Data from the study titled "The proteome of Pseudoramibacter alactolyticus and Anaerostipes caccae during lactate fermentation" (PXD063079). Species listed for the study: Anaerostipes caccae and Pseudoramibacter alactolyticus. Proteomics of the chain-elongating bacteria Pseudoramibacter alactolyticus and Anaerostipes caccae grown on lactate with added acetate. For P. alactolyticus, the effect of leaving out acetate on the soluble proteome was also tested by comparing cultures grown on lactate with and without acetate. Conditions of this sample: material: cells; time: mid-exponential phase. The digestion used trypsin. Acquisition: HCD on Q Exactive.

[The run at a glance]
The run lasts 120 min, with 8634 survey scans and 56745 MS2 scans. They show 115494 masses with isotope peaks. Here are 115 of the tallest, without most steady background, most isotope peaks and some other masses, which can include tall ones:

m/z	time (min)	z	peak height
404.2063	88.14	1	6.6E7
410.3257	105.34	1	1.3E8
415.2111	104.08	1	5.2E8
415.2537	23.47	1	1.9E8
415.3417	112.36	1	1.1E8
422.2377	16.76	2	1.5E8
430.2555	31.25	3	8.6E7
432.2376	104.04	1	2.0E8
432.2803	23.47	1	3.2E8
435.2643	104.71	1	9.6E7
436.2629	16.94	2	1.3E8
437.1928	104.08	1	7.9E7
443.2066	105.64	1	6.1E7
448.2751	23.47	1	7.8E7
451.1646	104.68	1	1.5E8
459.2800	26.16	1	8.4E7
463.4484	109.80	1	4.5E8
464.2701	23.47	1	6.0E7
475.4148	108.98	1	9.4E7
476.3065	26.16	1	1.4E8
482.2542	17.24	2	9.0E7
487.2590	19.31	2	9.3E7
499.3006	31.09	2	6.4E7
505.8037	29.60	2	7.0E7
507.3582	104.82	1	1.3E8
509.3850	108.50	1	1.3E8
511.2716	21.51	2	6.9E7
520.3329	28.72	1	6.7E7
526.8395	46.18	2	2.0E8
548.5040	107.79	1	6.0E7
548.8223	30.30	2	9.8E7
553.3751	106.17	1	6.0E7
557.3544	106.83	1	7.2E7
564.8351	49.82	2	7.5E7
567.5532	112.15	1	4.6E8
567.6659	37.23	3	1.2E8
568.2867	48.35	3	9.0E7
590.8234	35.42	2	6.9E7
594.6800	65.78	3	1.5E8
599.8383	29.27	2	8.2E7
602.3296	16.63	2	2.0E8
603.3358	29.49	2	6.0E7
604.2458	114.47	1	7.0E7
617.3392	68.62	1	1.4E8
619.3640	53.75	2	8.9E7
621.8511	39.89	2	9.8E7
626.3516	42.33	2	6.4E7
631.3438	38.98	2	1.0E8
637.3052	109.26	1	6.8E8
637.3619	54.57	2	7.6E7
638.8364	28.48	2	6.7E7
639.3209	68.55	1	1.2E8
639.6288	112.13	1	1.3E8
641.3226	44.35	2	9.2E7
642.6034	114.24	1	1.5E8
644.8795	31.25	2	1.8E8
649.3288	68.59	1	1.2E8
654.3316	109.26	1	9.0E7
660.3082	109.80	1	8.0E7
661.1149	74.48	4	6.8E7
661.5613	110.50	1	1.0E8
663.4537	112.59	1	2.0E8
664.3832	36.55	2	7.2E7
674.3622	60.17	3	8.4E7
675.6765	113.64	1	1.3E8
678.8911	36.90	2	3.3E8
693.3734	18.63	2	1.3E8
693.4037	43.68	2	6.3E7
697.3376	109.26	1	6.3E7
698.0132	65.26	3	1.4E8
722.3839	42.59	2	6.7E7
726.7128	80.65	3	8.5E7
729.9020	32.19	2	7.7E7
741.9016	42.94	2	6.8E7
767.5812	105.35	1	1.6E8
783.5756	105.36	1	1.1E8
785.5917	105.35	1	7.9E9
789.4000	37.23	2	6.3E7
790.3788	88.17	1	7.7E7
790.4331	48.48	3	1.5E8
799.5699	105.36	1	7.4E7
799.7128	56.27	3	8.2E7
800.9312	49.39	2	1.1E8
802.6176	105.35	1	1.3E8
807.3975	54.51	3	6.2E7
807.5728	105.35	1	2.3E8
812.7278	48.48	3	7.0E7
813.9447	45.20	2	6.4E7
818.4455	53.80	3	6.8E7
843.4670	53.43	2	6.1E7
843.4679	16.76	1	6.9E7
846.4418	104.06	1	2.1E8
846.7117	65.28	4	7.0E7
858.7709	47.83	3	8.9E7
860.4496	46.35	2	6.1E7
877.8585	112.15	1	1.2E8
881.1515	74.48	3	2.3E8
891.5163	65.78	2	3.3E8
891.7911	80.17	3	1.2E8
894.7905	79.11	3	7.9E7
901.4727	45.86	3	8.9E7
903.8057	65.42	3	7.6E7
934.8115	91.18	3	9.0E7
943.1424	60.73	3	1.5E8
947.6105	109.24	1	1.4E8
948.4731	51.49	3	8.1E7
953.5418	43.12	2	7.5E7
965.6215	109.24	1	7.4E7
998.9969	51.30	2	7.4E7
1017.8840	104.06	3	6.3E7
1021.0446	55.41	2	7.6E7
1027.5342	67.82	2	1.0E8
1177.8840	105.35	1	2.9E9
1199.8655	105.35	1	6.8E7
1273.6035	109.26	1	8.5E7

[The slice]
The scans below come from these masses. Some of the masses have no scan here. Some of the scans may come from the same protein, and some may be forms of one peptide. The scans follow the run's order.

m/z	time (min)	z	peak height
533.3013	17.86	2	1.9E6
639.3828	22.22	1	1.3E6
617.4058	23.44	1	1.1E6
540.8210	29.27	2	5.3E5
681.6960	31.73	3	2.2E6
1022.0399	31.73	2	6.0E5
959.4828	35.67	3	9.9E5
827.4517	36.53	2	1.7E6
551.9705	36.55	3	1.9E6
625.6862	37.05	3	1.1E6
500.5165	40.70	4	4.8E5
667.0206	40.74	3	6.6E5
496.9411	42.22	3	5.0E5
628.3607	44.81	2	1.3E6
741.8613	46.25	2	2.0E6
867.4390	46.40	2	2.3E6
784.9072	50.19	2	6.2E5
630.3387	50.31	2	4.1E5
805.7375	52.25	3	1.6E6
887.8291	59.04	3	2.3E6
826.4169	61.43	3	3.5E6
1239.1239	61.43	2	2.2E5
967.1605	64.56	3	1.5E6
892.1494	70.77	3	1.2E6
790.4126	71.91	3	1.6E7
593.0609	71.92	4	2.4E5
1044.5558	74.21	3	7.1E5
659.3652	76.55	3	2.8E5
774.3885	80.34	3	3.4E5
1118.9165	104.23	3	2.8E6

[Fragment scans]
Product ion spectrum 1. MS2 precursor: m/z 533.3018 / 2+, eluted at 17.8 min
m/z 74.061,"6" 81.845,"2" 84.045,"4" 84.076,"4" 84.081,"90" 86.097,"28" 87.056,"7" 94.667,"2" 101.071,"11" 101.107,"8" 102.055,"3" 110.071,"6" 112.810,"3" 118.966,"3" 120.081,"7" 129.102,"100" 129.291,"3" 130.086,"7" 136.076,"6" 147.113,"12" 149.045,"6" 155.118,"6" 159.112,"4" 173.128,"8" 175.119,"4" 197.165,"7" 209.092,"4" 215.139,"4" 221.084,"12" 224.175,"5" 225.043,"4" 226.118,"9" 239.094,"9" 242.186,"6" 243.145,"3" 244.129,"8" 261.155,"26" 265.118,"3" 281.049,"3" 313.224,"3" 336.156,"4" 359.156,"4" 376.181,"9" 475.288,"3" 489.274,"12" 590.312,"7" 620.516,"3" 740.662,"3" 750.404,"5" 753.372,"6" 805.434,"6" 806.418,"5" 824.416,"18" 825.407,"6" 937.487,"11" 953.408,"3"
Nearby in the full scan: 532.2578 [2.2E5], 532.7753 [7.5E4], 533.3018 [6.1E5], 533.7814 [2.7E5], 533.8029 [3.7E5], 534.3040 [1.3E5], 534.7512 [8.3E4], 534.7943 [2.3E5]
Peak labels: 74.061: Imm-T | 84.081: Imm-K-NH3 | 86.097: Imm-L/I | 87.056: Imm-N | 101.107: a1 | 129.102: y1-H2O | 130.086: y1-NH3 | 136.076: Imm-Y | 147.113: y1 | 224.175: b2-H2O | 242.186: b2 | 243.145: y2-H2O | 244.129: y2-NH3 | 261.155: y2 | 313.224: b3 | 336.156: int. AYT | 359.156: y3-NH3 | 376.181: y3 | 489.274: y4 | 590.312: y5 | 753.372: y6 | 805.434: b7 | 806.418: y7-H2O | 824.416: y7 | 937.487: y8
Ranked matches:
* KLAYTIDNK [0.99]

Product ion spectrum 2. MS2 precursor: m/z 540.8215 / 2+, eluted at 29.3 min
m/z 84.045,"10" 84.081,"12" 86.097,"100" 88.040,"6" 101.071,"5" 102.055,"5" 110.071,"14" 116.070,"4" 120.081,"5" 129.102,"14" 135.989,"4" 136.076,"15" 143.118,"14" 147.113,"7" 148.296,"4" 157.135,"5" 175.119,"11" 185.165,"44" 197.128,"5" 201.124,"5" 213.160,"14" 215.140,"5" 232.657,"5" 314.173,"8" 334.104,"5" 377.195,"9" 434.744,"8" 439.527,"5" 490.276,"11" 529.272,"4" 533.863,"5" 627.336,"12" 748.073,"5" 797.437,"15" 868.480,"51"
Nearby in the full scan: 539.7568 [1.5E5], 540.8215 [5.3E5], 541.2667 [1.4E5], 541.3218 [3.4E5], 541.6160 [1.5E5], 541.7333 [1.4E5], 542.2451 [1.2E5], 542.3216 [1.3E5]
Peak labels: 86.097: Imm-L/I | 110.071: Imm-H | 175.119: y1 | 185.165: a2 | 213.160: b2 | 314.173: y5 2+ | 377.195: y3 | 434.744: y8 2+ | 490.276: y4 | 627.336: y5 | 797.437: y7 | 868.480: y8
Ranked matches:
* VIAGLHIAMR [0.99]

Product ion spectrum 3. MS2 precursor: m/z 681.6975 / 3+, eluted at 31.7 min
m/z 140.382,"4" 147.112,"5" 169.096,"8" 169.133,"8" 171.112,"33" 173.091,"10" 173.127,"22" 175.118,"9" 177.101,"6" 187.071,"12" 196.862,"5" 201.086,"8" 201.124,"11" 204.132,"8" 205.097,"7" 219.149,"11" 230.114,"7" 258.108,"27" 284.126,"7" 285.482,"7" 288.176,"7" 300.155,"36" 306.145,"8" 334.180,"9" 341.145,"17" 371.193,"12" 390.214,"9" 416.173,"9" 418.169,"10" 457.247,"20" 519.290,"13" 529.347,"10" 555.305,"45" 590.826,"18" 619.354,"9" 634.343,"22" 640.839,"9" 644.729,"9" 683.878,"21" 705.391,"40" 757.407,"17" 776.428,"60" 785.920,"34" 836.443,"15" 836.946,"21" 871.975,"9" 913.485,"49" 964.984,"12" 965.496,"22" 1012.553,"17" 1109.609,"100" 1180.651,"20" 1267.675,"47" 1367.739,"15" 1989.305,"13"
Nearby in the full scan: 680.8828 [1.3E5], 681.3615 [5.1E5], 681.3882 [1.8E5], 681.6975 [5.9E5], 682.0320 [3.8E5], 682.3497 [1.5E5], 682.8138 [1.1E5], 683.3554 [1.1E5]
Peak labels: 169.096: int. AP | 171.112: b2 | 173.091: int. AT | 173.127: int. TV-CO | 175.118: y1 | 177.101: int. GF-CO | 187.071: int. GE | 201.086: int. EA | 201.124: int. TV | 205.097: int. GF | 230.114: int. ATG | 258.108: int. GEA | 300.155: b3 | 306.145: int. TGF | 371.193: b4 | 457.247: y9 2+ | 519.290: y5 | 555.305: y11 2+ | 590.826: y12 2+ | 634.343: y13 2+ | 683.878: y14 2+ | 705.391: y7 | 757.407: y15 2+ | 776.428: y8 | 785.920: y16 2+ | 836.443: y17 2+ | 836.946: y17 2+ isotope | 871.975: y18 2+ | 913.485: y9 | 964.984: y20 2+ | 1012.553: y10 | 1109.609: y11 | 1180.651: y12 | 1267.675: y13
Ranked matches:
* IGEATGFVSAPVHASVSGTVR picked at isotope +1 [0.99]

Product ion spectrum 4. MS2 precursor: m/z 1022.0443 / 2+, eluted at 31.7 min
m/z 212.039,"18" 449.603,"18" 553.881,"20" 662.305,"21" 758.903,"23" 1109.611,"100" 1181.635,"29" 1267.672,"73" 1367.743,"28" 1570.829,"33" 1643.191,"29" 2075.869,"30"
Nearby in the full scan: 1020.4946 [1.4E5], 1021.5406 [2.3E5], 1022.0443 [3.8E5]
Peak labels: 1109.611: y11 | 1267.672: y13 | 1570.829: y16
Ranked matches:
* IGEATGFVSAPVHASVSGTVR picked at isotope +1 [0.60]
* other [0.40]

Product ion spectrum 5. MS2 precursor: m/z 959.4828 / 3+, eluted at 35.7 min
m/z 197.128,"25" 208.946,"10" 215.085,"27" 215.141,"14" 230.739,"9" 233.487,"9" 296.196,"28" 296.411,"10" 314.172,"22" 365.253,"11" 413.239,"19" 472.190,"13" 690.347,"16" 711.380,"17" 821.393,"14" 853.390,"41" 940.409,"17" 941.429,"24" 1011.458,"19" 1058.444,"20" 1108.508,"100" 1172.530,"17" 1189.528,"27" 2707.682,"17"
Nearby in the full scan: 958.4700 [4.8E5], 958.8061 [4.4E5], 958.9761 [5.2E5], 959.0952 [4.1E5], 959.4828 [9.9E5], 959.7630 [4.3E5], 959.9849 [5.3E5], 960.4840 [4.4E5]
Peak labels: no ion series assigned
Ranked matches: no reliable match

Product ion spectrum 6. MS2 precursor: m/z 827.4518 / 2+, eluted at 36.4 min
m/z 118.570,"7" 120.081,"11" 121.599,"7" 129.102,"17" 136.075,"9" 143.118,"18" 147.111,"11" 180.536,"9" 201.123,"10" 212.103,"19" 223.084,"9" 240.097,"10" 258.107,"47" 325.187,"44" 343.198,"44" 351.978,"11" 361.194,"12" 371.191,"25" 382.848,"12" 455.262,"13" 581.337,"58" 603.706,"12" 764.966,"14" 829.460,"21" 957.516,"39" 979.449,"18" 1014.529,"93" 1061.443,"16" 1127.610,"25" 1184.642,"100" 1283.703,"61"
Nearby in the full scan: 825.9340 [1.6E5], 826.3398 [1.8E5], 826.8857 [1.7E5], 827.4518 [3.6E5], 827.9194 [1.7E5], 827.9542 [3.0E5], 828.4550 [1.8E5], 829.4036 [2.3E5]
Peak labels: 120.081: Imm-F | 129.102: y1-H2O | 147.111: y1 | 240.097: b3-H2O | 258.107: b3 | 343.198: a4 | 371.191: b4 | 581.337: y5 | 829.460: y7 | 957.516: y9 | 1014.529: y10 | 1127.610: y11 | 1184.642: y12 | 1283.703: y13
Ranked matches:
* EAGIVGLGGATFPTHVK [0.99]

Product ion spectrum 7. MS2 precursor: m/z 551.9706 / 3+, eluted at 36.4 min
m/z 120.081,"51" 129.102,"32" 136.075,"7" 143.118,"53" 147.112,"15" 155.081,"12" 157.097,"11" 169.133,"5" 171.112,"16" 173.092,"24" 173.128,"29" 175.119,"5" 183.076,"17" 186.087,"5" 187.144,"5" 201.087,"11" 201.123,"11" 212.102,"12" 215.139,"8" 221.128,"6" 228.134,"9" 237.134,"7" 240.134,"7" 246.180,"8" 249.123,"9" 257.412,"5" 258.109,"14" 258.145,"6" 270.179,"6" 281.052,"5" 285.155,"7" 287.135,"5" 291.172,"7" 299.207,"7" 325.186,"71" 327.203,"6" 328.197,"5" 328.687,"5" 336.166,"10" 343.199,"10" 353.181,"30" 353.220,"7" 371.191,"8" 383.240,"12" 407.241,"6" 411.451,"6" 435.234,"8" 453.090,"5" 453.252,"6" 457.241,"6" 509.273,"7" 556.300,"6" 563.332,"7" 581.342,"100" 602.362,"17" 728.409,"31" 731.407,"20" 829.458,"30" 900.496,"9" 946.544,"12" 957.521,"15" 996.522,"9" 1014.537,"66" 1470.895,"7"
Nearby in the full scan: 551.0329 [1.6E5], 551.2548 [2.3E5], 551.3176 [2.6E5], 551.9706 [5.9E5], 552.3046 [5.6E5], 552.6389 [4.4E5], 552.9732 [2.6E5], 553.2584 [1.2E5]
The same neutral mass as scan 6, at another charge and at about the same time. Shared peaks include that scan's b3, b4, y1, y5, y7, y9 and y10.
Peak labels: 120.081: Imm-F | 129.102: y1-H2O | 143.118: int. GI-CO | 147.112: y1 | 157.097: int. VG | 171.112: int. GI | 173.092: a2 | 183.076: b2-H2O | 186.087: int. GGA | 201.087: b2 | 221.128: int. TF-CO | 228.134: int. GLG | 237.134: int. HV | 246.180: y2 | 249.123: int. TF | 258.109: b3 | 270.179: int. GIV | 285.155: int. GLGG | 287.135: int. GGAT | 291.172: y5 2+ | 327.203: int. GIVG | 336.166: int. PTH | 343.199: a4 | 353.181: b4-H2O | 371.191: b4 | 383.240: y3 | 435.234: int. PTHV | 509.273: b6-H2O | 563.332: y5-H2O | 581.342: y5 | 728.409: y6 | 829.458: y7 | 900.496: y8 | 957.521: y9 | 996.522: y10-H2O | 1014.537: y10
Ranked matches:
* EAGIVGLGGATFPTHVK [0.99]

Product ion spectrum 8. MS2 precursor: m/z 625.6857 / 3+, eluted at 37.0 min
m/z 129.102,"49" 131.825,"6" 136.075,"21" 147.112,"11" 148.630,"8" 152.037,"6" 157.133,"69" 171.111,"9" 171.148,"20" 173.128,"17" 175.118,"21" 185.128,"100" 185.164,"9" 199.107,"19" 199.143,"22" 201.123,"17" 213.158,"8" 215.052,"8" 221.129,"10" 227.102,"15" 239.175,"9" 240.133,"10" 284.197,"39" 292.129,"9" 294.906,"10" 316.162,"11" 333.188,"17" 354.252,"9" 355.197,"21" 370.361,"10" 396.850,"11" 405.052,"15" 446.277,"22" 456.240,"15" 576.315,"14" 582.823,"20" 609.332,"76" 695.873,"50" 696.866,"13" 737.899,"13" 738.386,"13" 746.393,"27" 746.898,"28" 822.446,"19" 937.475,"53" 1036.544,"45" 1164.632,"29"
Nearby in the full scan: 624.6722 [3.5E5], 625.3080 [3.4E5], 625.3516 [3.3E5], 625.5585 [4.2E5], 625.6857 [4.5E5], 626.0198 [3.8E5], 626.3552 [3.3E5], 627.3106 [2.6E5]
Peak labels: 136.075: Imm-Y | 157.133: a2 | 171.111: int. TP-CO | 171.148: int. VV-CO | 173.128: int. VT-CO | 175.118: y1 | 185.128: b2 | 185.164: int. LV-CO | 199.107: int. TP | 199.143: int. VV | 201.123: int. VT | 213.158: int. LV | 227.102: int. PE | 284.197: b3 | 316.162: y3-NH3 | 333.188: y3 | 355.197: int. PEK | 446.277: y4 | 582.823: y10 2+ | 609.332: y5 | 695.873: y12 2+ | 746.393: y13 2+ | 746.898: y13 2+ isotope | 822.446: y7 | 937.475: y8 | 1036.544: y9 | 1164.632: y10
Ranked matches:
* ALVVTPEKVDNVYLSAR picked at isotope +1 [0.99]

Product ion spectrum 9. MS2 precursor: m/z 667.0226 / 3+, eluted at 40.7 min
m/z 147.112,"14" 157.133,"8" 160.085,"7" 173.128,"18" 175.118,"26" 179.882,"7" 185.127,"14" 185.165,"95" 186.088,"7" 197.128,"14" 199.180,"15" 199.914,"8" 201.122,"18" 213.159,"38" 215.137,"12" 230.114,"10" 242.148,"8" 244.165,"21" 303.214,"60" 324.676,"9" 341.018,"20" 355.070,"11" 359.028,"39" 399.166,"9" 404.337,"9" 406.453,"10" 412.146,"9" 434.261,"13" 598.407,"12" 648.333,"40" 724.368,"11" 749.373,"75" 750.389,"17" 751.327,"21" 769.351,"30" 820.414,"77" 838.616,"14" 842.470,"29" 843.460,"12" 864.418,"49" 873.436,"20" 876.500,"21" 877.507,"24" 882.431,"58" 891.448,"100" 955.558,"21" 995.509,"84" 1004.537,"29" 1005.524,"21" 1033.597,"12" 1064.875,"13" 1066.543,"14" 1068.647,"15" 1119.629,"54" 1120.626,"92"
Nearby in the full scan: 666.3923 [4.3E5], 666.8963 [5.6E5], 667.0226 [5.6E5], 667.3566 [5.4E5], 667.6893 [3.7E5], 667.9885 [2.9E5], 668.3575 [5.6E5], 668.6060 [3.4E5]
Peak labels: 157.133: int. LA-CO | 173.128: int. LS-CO | 175.118: y1 | 185.127: int. LA | 197.128: int. TL-H2O | 201.122: int. LS | 215.137: int. TL | 244.165: a3 | 303.214: y2 | 648.333: y5 | 749.373: y6 | 751.327: b8-H2O | 769.351: b8 | 820.414: y7 | 864.418: b9-H2O | 873.436: y8-H2O | 882.431: b9 | 891.448: y8 | 995.509: b10 | 1004.537: y9
Ranked matches:
* GTLSHDASILLAATTEDKR [0.99]

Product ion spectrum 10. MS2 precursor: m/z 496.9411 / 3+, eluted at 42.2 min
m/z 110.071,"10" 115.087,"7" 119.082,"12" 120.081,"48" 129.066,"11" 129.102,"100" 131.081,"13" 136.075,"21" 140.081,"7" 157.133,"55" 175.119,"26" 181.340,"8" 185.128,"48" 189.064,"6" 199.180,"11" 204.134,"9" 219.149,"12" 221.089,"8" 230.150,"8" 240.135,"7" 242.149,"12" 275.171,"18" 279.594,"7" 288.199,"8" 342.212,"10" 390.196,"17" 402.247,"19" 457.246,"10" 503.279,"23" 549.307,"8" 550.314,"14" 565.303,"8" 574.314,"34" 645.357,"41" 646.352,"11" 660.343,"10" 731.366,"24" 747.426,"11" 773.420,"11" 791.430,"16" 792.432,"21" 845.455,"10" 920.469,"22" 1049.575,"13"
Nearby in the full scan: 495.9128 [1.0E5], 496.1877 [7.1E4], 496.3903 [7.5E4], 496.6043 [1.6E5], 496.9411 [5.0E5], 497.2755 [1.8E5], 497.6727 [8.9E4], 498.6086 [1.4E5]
Peak labels: 129.102: y1-H2O | 204.134: y2 | 230.150: b2 | 275.171: y3 | 390.196: y4 | 503.279: y5 | 550.314: b11 2+ | 574.314: y6 | 645.357: y7 | 660.343: b6 | 731.366: b7
Ranked matches:
* TKDMIAALAAIDAGK [0.99]

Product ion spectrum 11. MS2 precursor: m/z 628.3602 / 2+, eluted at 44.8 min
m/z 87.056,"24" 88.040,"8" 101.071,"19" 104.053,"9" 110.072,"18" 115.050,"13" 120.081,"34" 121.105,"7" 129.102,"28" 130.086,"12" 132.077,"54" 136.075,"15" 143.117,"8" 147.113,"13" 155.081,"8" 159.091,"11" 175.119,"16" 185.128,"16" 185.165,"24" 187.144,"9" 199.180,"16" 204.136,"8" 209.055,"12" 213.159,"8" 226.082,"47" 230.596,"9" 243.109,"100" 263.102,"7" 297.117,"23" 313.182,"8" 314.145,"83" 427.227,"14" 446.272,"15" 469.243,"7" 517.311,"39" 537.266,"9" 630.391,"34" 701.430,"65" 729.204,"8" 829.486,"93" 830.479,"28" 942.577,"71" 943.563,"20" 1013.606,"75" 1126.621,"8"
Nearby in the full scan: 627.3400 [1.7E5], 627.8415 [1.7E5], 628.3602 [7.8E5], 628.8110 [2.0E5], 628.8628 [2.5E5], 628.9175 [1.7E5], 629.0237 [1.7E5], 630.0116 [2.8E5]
Peak labels: 87.056: a1 | 101.071: Imm-Q | 175.119: y1 | 185.128: int. AL | 226.082: b2-NH3 | 243.109: b2 | 297.117: b3-NH3 | 314.145: b3 | 427.227: b4 | 446.272: y4 | 517.311: y5 | 630.391: y6 | 701.430: y7 | 829.486: y8 | 942.577: y9 | 1013.606: y10
Ranked matches:
* NQALQAIASALR [0.99]

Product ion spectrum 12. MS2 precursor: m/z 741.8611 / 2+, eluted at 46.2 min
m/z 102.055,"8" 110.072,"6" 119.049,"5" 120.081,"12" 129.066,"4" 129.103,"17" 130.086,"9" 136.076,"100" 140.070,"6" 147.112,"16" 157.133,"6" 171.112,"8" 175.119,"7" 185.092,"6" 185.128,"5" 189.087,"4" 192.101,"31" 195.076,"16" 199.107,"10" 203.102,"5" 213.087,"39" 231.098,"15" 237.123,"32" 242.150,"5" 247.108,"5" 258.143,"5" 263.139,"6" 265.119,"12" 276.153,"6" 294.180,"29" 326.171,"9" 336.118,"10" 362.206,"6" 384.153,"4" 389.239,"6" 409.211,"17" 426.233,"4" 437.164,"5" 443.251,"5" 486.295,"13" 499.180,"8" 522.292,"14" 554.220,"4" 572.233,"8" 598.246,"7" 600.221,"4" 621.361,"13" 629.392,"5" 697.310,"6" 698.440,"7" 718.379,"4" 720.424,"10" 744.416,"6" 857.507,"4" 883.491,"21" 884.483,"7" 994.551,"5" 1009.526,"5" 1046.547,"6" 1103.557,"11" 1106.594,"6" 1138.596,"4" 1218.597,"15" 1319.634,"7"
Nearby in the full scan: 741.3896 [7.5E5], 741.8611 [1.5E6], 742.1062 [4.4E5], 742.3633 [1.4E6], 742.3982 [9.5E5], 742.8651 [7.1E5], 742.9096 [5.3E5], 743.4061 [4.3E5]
Peak labels: 120.081: Imm-F | 129.103: y1-H2O | 130.086: y1-NH3 | 136.076: Imm-Y | 147.112: y1 | 237.123: a2 | 247.108: b2-H2O | 263.139: int. YV | 265.119: b2 | 294.180: y2 | 336.118: int. DGY | 362.206: int. YVV | 384.153: int. GYY | 409.211: y3 | 437.164: b4 | 499.180: int. DGYY | 522.292: y4 | 572.233: a5 | 600.221: b5 | 621.361: y5 | 720.424: y6 | 883.491: y7 | 1046.547: y8 | 1103.557: y9 | 1218.597: y10 | 1319.634: y11
Ranked matches:
* YTDGYYVVIDFK [0.99]

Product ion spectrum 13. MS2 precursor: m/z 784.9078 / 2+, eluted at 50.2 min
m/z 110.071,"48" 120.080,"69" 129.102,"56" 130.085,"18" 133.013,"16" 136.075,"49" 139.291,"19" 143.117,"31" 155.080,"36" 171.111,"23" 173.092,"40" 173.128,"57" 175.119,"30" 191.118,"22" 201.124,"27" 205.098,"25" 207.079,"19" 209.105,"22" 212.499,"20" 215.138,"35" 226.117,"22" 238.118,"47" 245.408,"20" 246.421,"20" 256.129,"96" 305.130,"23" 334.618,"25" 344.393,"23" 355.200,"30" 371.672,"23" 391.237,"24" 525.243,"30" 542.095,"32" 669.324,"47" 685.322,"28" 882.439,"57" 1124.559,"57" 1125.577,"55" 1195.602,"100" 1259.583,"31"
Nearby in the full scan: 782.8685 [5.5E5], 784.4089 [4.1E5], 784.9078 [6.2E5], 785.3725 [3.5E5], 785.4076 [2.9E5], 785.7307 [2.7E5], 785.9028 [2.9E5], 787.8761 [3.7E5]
Peak labels: 129.102: y1-H2O | 130.085: y1-NH3 | 136.075: Imm-Y | 155.080: b2-H2O | 173.092: b2 | 256.129: b3-H2O | 355.200: b4-H2O | 391.237: y3 | 669.324: y5 | 882.439: y7 | 1124.559: y9 | 1195.602: y10
Ranked matches:
* ATTVAELNVYDMLK picked at isotope +1 [0.90]

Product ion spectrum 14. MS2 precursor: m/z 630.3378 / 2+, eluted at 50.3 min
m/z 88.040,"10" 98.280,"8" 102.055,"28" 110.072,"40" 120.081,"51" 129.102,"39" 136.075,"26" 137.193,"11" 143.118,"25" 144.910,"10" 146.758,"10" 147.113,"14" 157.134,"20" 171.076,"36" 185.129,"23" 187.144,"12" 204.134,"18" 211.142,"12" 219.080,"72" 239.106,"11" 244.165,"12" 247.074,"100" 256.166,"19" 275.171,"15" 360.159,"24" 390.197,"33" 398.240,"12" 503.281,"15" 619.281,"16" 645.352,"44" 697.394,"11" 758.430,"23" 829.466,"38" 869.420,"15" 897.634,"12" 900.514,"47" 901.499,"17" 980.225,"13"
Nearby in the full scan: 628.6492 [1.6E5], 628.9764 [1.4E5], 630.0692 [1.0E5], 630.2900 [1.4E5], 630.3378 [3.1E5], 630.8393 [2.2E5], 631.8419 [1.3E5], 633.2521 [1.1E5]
Relative to scan 10, the neutral mass is about 229.14 Da lighter. Recurring here: that scan's y2, y3, y4, y5 and y7.
Peak labels: 88.040: a1 | 129.102: y1-H2O | 147.113: y1 | 157.134: int. IA-CO | 185.129: int. IA | 204.134: y2 | 219.080: a2 | 247.074: b2 | 256.166: int. IAA | 275.171: y3 | 360.159: b3 | 390.197: y4 | 503.281: y5 | 645.352: y7 | 900.514: y10
Ranked matches:
* DMIAALAAIDAGK [0.99]

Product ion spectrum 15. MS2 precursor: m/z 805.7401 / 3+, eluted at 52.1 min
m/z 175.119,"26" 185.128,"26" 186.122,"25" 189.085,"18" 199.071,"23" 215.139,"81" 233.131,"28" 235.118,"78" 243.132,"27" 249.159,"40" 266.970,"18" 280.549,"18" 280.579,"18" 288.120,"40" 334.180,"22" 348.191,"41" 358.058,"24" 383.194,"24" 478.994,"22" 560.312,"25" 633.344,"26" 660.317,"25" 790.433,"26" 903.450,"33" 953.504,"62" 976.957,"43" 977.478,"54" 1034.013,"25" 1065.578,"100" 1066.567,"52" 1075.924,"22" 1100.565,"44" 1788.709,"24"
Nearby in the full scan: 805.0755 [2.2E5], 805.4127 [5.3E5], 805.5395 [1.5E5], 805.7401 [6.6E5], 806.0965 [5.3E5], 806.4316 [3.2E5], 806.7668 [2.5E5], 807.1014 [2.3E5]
Peak labels: 175.119: y1 | 185.128: b2 | 348.191: b3 | 790.433: y8 | 953.504: y9 | 976.957: y18 2+ | 1034.013: b19 2+ | 1100.565: y10
Ranked matches:
* LAYLGLDVSEDHFYTSALATAR picked at isotope +2 [0.90]

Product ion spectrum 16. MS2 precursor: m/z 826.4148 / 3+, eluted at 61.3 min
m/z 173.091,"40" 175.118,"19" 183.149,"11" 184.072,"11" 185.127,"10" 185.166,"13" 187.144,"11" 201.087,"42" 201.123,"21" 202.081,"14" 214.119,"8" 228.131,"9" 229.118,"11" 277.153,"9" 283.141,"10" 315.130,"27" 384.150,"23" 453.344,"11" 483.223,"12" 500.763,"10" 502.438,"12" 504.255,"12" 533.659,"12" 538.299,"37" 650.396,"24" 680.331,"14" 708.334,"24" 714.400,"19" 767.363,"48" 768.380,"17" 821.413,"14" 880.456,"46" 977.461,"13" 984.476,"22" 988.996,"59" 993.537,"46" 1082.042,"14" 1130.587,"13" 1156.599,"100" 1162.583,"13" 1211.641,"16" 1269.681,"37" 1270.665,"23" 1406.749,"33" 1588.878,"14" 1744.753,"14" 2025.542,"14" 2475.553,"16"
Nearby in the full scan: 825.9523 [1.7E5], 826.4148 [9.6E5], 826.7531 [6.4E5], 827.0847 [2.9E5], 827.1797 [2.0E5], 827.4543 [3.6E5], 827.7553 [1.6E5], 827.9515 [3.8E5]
Peak labels: 173.091: a2 | 175.118: y1 | 184.072: int. NS-H2O | 201.087: b2 | 201.123: int. LD-CO | 202.081: int. NS | 229.118: int. LD | 277.153: int. LY | 315.130: b3 | 384.150: b4-H2O | 483.223: b5-H2O | 538.299: y4 | 767.363: y6 | 880.456: y7 | 988.996: y16 2+ | 993.537: y8 | 1082.042: y18 2+ | 1130.587: y19-NH3 2+ | 1156.599: y9 | 1269.681: y10 | 1406.749: y11
Ranked matches:
* AENSVLDDLNHLYLINDSYIR [0.99]

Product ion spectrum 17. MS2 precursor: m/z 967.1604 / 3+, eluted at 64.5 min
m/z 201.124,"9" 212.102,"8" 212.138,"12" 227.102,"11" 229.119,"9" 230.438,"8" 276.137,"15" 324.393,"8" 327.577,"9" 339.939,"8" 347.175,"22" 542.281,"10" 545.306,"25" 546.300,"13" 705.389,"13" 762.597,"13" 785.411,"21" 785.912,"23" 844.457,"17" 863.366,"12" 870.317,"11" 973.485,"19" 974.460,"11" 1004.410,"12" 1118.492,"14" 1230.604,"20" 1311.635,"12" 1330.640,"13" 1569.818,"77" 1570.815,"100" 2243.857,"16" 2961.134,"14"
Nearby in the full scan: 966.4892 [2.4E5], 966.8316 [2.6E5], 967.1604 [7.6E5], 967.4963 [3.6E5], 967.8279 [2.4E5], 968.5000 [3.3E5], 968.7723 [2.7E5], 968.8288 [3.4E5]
Peak labels: 212.138: b2-CH4SO | 276.137: b2 | 347.175: b3 | 545.306: y5 | 785.411: y14 2+ | 785.912: y14 2+ isotope | 844.457: y8 | 973.485: y9 | 1230.604: b10 | 1311.635: b11-H2O | 1569.818: y14 | 1570.815: y14 isotope
Ranked matches:
* M(+15.99)KAYETMFVLVPELEKEAIDAEVAR picked at isotope +1 [0.90]

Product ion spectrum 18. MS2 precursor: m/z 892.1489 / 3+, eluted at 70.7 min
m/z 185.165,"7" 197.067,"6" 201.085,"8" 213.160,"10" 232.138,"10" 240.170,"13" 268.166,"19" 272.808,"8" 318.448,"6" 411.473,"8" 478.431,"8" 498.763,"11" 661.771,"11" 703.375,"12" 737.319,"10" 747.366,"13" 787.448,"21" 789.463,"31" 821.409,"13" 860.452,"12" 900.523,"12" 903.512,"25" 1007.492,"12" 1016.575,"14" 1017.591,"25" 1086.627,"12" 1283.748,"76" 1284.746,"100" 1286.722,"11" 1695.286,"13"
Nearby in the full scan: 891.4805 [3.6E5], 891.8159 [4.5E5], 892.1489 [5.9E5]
Peak labels: no ion series assigned
Ranked matches: unassigned

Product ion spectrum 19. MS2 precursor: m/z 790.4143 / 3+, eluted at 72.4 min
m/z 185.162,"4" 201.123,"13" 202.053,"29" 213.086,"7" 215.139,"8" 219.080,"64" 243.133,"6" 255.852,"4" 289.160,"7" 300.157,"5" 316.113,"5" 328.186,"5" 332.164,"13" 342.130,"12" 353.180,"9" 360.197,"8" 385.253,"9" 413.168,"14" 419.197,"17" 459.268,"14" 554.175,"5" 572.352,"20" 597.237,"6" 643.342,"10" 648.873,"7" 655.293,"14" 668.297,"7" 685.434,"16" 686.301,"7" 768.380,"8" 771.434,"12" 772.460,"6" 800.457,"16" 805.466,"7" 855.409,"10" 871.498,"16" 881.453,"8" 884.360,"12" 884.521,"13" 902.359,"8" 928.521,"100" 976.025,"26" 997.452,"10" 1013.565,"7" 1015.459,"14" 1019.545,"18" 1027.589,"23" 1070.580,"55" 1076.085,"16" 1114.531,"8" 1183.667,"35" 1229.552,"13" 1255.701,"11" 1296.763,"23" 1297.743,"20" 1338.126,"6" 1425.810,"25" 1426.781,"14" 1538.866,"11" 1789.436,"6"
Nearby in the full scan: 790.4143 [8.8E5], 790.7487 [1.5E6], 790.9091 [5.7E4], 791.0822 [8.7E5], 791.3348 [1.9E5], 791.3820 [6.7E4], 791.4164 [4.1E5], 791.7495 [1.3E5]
Peak labels: 201.123: int. IS | 213.086: int. PD | 219.080: b2 | 300.157: int. IGE | 316.113: int. DEA | 332.164: b3 | 342.130: int. PDE | 385.253: y3 | 413.168: int. PDEA | 419.197: b4 | 643.342: y5 | 648.873: y11 2+ | 655.293: int. PDEALE | 771.434: y6 | 805.466: y14 2+ | 884.521: y7 | 976.025: y17 2+ | 1013.565: y8 | 1019.545: y18 2+ | 1070.580: y9 | 1076.085: y19 2+ | 1183.667: y10 | 1296.763: y11 | 1425.810: y12 | 1538.866: y13
Ranked matches:
* AM(+15.99)ISPDEALEIIGEIKEELPR [0.99]
Probable co-eluting peptide: EIQEDASELVDLVGADIIVAGGR, charge 3, m/z 790.41; its peaks: 243.133: b2 | 289.160: y3 | 360.197: y4 | 459.268: y5 | 572.352: y6 | 685.434: y7 | 686.301: b6 | 871.498: y9 | 928.521: y10 | 1015.459: b9 | 1027.589: y11 | 1114.531: b10 | 1229.552: b11 | 1255.701: y13

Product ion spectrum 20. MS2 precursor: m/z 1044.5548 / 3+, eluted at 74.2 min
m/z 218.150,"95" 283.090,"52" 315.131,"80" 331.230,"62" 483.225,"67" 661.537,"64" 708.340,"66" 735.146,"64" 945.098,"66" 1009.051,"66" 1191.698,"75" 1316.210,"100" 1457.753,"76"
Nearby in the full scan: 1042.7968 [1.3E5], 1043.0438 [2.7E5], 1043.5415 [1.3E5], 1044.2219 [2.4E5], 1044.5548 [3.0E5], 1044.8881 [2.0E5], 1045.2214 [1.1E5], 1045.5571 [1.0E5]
Peak labels: 218.150: y2 | 315.131: b3 | 331.230: y3 | 483.225: b5-H2O | 1191.698: y10
Ranked matches:
* AENSVLDDLNHLYLINDSYIRDIIIAK picked at isotope +1 [0.40]
* AENSVLDDLN(+0.98)HLYLINDSYIRDIIIAK [0.10]
* AENSVLDDLNHLYLIN(+0.98)DSYIRDIIIAK [0.10]
* other [0.40]
The extra dalton could be deamidation or an isotope peak.

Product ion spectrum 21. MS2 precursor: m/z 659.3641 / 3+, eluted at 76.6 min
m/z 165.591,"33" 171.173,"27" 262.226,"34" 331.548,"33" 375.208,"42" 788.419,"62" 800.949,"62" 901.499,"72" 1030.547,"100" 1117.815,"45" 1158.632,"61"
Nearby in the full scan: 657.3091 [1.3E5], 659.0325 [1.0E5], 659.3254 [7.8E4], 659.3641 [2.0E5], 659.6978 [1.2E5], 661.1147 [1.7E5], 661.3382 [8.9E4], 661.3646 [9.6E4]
Peak labels: 375.208: b3 | 788.419: y6 | 800.949: y13 2+ | 901.499: y7 | 1030.547: y8 | 1158.632: y9
Ranked matches:
* M(+15.99)KVTDLLKELEELIER picked at isotope +1 [0.90]

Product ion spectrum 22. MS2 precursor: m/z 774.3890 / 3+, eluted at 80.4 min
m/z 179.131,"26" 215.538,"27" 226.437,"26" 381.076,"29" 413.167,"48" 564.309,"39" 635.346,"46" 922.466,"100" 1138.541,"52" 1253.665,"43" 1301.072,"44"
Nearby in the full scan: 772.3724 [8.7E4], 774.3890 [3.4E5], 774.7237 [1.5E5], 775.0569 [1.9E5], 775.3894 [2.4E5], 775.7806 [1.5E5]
Peak labels: 413.167: b4-H2O | 564.309: y4 | 635.346: y5 | 922.466: y8 | 1138.541: y10
Ranked matches:
* EVSDALLAAIAEDTSEAAEFIR [0.60]
* other [0.40]

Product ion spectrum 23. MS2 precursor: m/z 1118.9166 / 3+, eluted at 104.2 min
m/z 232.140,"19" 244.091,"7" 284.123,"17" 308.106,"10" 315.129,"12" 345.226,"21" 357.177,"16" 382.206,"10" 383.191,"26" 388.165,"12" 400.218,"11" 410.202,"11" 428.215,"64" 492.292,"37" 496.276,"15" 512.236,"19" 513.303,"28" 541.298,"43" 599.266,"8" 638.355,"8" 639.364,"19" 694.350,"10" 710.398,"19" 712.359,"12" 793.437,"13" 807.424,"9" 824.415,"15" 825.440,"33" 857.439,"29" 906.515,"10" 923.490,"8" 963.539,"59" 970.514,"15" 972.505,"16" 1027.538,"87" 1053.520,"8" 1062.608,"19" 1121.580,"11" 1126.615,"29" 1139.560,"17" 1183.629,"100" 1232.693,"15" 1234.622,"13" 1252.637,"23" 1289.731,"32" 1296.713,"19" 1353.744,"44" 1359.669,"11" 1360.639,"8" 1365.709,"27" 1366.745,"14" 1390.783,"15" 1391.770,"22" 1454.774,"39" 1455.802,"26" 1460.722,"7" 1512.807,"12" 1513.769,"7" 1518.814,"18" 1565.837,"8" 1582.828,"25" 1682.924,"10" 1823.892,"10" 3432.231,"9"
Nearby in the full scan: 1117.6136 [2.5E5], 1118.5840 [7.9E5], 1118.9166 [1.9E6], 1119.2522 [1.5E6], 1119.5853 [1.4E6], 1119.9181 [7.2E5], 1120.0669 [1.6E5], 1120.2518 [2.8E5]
Peak labels: 232.140: y2 | 244.091: int. GGE | 284.123: int. PGE | 308.106: int. FC(+57.02) | 345.226: y3 | 357.177: int. IGGE | 383.191: int. PGEV | 388.165: int. C(+57.02)VQ | 400.218: a5 | 410.202: b5-H2O | 428.215: b5 | 492.292: y4 | 512.236: int. PGEVE | 513.303: a6 | 541.298: b6 | 599.266: int. PGEVES | 638.355: b7 | 639.364: y5 | 710.398: y6 | 793.437: y7-CH4SO | 824.415: b9 | 857.439: y7 | 906.515: y8-CH4SO | 923.490: b10 | 963.539: y9-CH4SO | 970.514: y8 | 1027.538: y9 | 1062.608: y10-CH4SO | 1126.615: y10 | 1139.560: b12 | 1183.629: y11 | 1234.622: b13-H2O | 1252.637: b13 | 1289.731: y13-CH4SO | 1296.713: y12 | 1353.744: y13 | 1365.709: b14 | 1390.783: y14-CH4SO | 1454.774: y14 | 1512.807: b15 | 1565.837: y15-NH3 | 1582.828: y15
Ranked matches:
* AIGGELPGEVESLLFC(+57.02)VQTGIGVGIM(+15.99)AFFLGR picked at isotope +1 [0.99]

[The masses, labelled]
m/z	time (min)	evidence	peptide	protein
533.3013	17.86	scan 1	KLAYTIDNK	rpsF
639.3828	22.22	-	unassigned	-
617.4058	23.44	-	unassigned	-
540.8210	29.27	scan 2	VIAGLHIAMR	rnfC
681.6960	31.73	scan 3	IGEATGFVSAPVHASVSGTVR picked at isotope +1	rnfC
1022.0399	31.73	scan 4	IGEATGFVSAPVHASVSGTVR picked at isotope +1 (uncertain)	rnfC, if the peptide is right
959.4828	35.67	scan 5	unassigned	-
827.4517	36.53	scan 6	EAGIVGLGGATFPTHVK	rnfC
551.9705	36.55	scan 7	EAGIVGLGGATFPTHVK	rnfC
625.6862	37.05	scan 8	ALVVTPEKVDNVYLSAR picked at isotope +1	rplD
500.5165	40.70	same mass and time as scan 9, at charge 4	GTLSHDASILLAATTEDKR	proA
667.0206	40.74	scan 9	GTLSHDASILLAATTEDKR	proA
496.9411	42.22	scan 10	TKDMIAALAAIDAGK	rplD
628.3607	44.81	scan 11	NQALQAIASALR	proA
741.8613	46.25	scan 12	YTDGYYVVIDFK	rpsF
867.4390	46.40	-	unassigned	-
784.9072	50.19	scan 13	ATTVAELNVYDMLK picked at isotope +1	rplD
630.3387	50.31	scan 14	DMIAALAAIDAGK	rplD
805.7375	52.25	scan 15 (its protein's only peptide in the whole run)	LAYLGLDVSEDHFYTSALATAR picked at isotope +2	Putative HAD hydrolase, TIGR01457 family (E6MJR4) (rests on one peptide)
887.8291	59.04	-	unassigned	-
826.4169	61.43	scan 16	AENSVLDDLNHLYLINDSYIR	rpsF
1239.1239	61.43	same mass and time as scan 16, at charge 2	AENSVLDDLNHLYLINDSYIR	rpsF
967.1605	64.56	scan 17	M(+15.99)KAYETMFVLVPELEKEAIDAEVAR picked at isotope +1	rpsF
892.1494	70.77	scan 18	unassigned	-
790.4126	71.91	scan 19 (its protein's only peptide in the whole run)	AM(+15.99)ISPDEALEIIGEIKEELPR	ATPase (E6MJA3) (rests on one peptide)
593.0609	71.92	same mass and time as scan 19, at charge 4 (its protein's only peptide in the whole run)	AM(+15.99)ISPDEALEIIGEIKEELPR	ATPase (E6MJA3) (rests on one peptide)
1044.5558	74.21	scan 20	AENSVLDDLNHLYLINDSYIRDIIIAK picked at isotope +1 (only a guess)	rpsF, if the peptide is right
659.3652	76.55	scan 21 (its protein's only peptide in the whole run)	M(+15.99)KVTDLLKELEELIER picked at isotope +1	ATPase (E6MJA3) (rests on one peptide)
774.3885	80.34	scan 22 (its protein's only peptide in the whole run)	EVSDALLAAIAEDTSEAAEFIR (uncertain)	nifJ, if the peptide is right (rests on one peptide)
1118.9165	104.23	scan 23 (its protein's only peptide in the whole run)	AIGGELPGEVESLLFC(+57.02)VQTGIGVGIM(+15.99)AFFLGR picked at isotope +1	cbiN (rests on one peptide)

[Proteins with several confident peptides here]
- Scans 1, 12, 16 and 17: 4 peptides of Small ribosomal subunit protein bS6 (rpsF, E6MIL1). These scans cover residues 1-25 and 46-87 of its 95 residues. Scan 20 may belong here too.
- Scans 2, 3, 6 and 7: 3 peptides of Ion-translocating oxidoreductase complex subunit C (rnfC, E6MFT2). These scans cover residues 25-45, 95-111 and 148-157 of its 410 residues. Scan 4 may belong here too.
- Scans 8, 10, 13 and 14: 4 peptides of Large ribosomal subunit protein uL4 (rplD, E6MHM5). These scans cover residues 136-167 and 174-187 of its 206 residues.
- Scans 9 and 11: 2 peptides of Gamma-glutamyl phosphate reductase (proA, E6MEM2). These scans cover residues 10-40 of its 434 residues.
- Scans 19 and 21: 2 peptides of ATPase (HMP0721_2088, E6MJA3). These scans cover residues 1-16 and 26-46 of its 148 residues.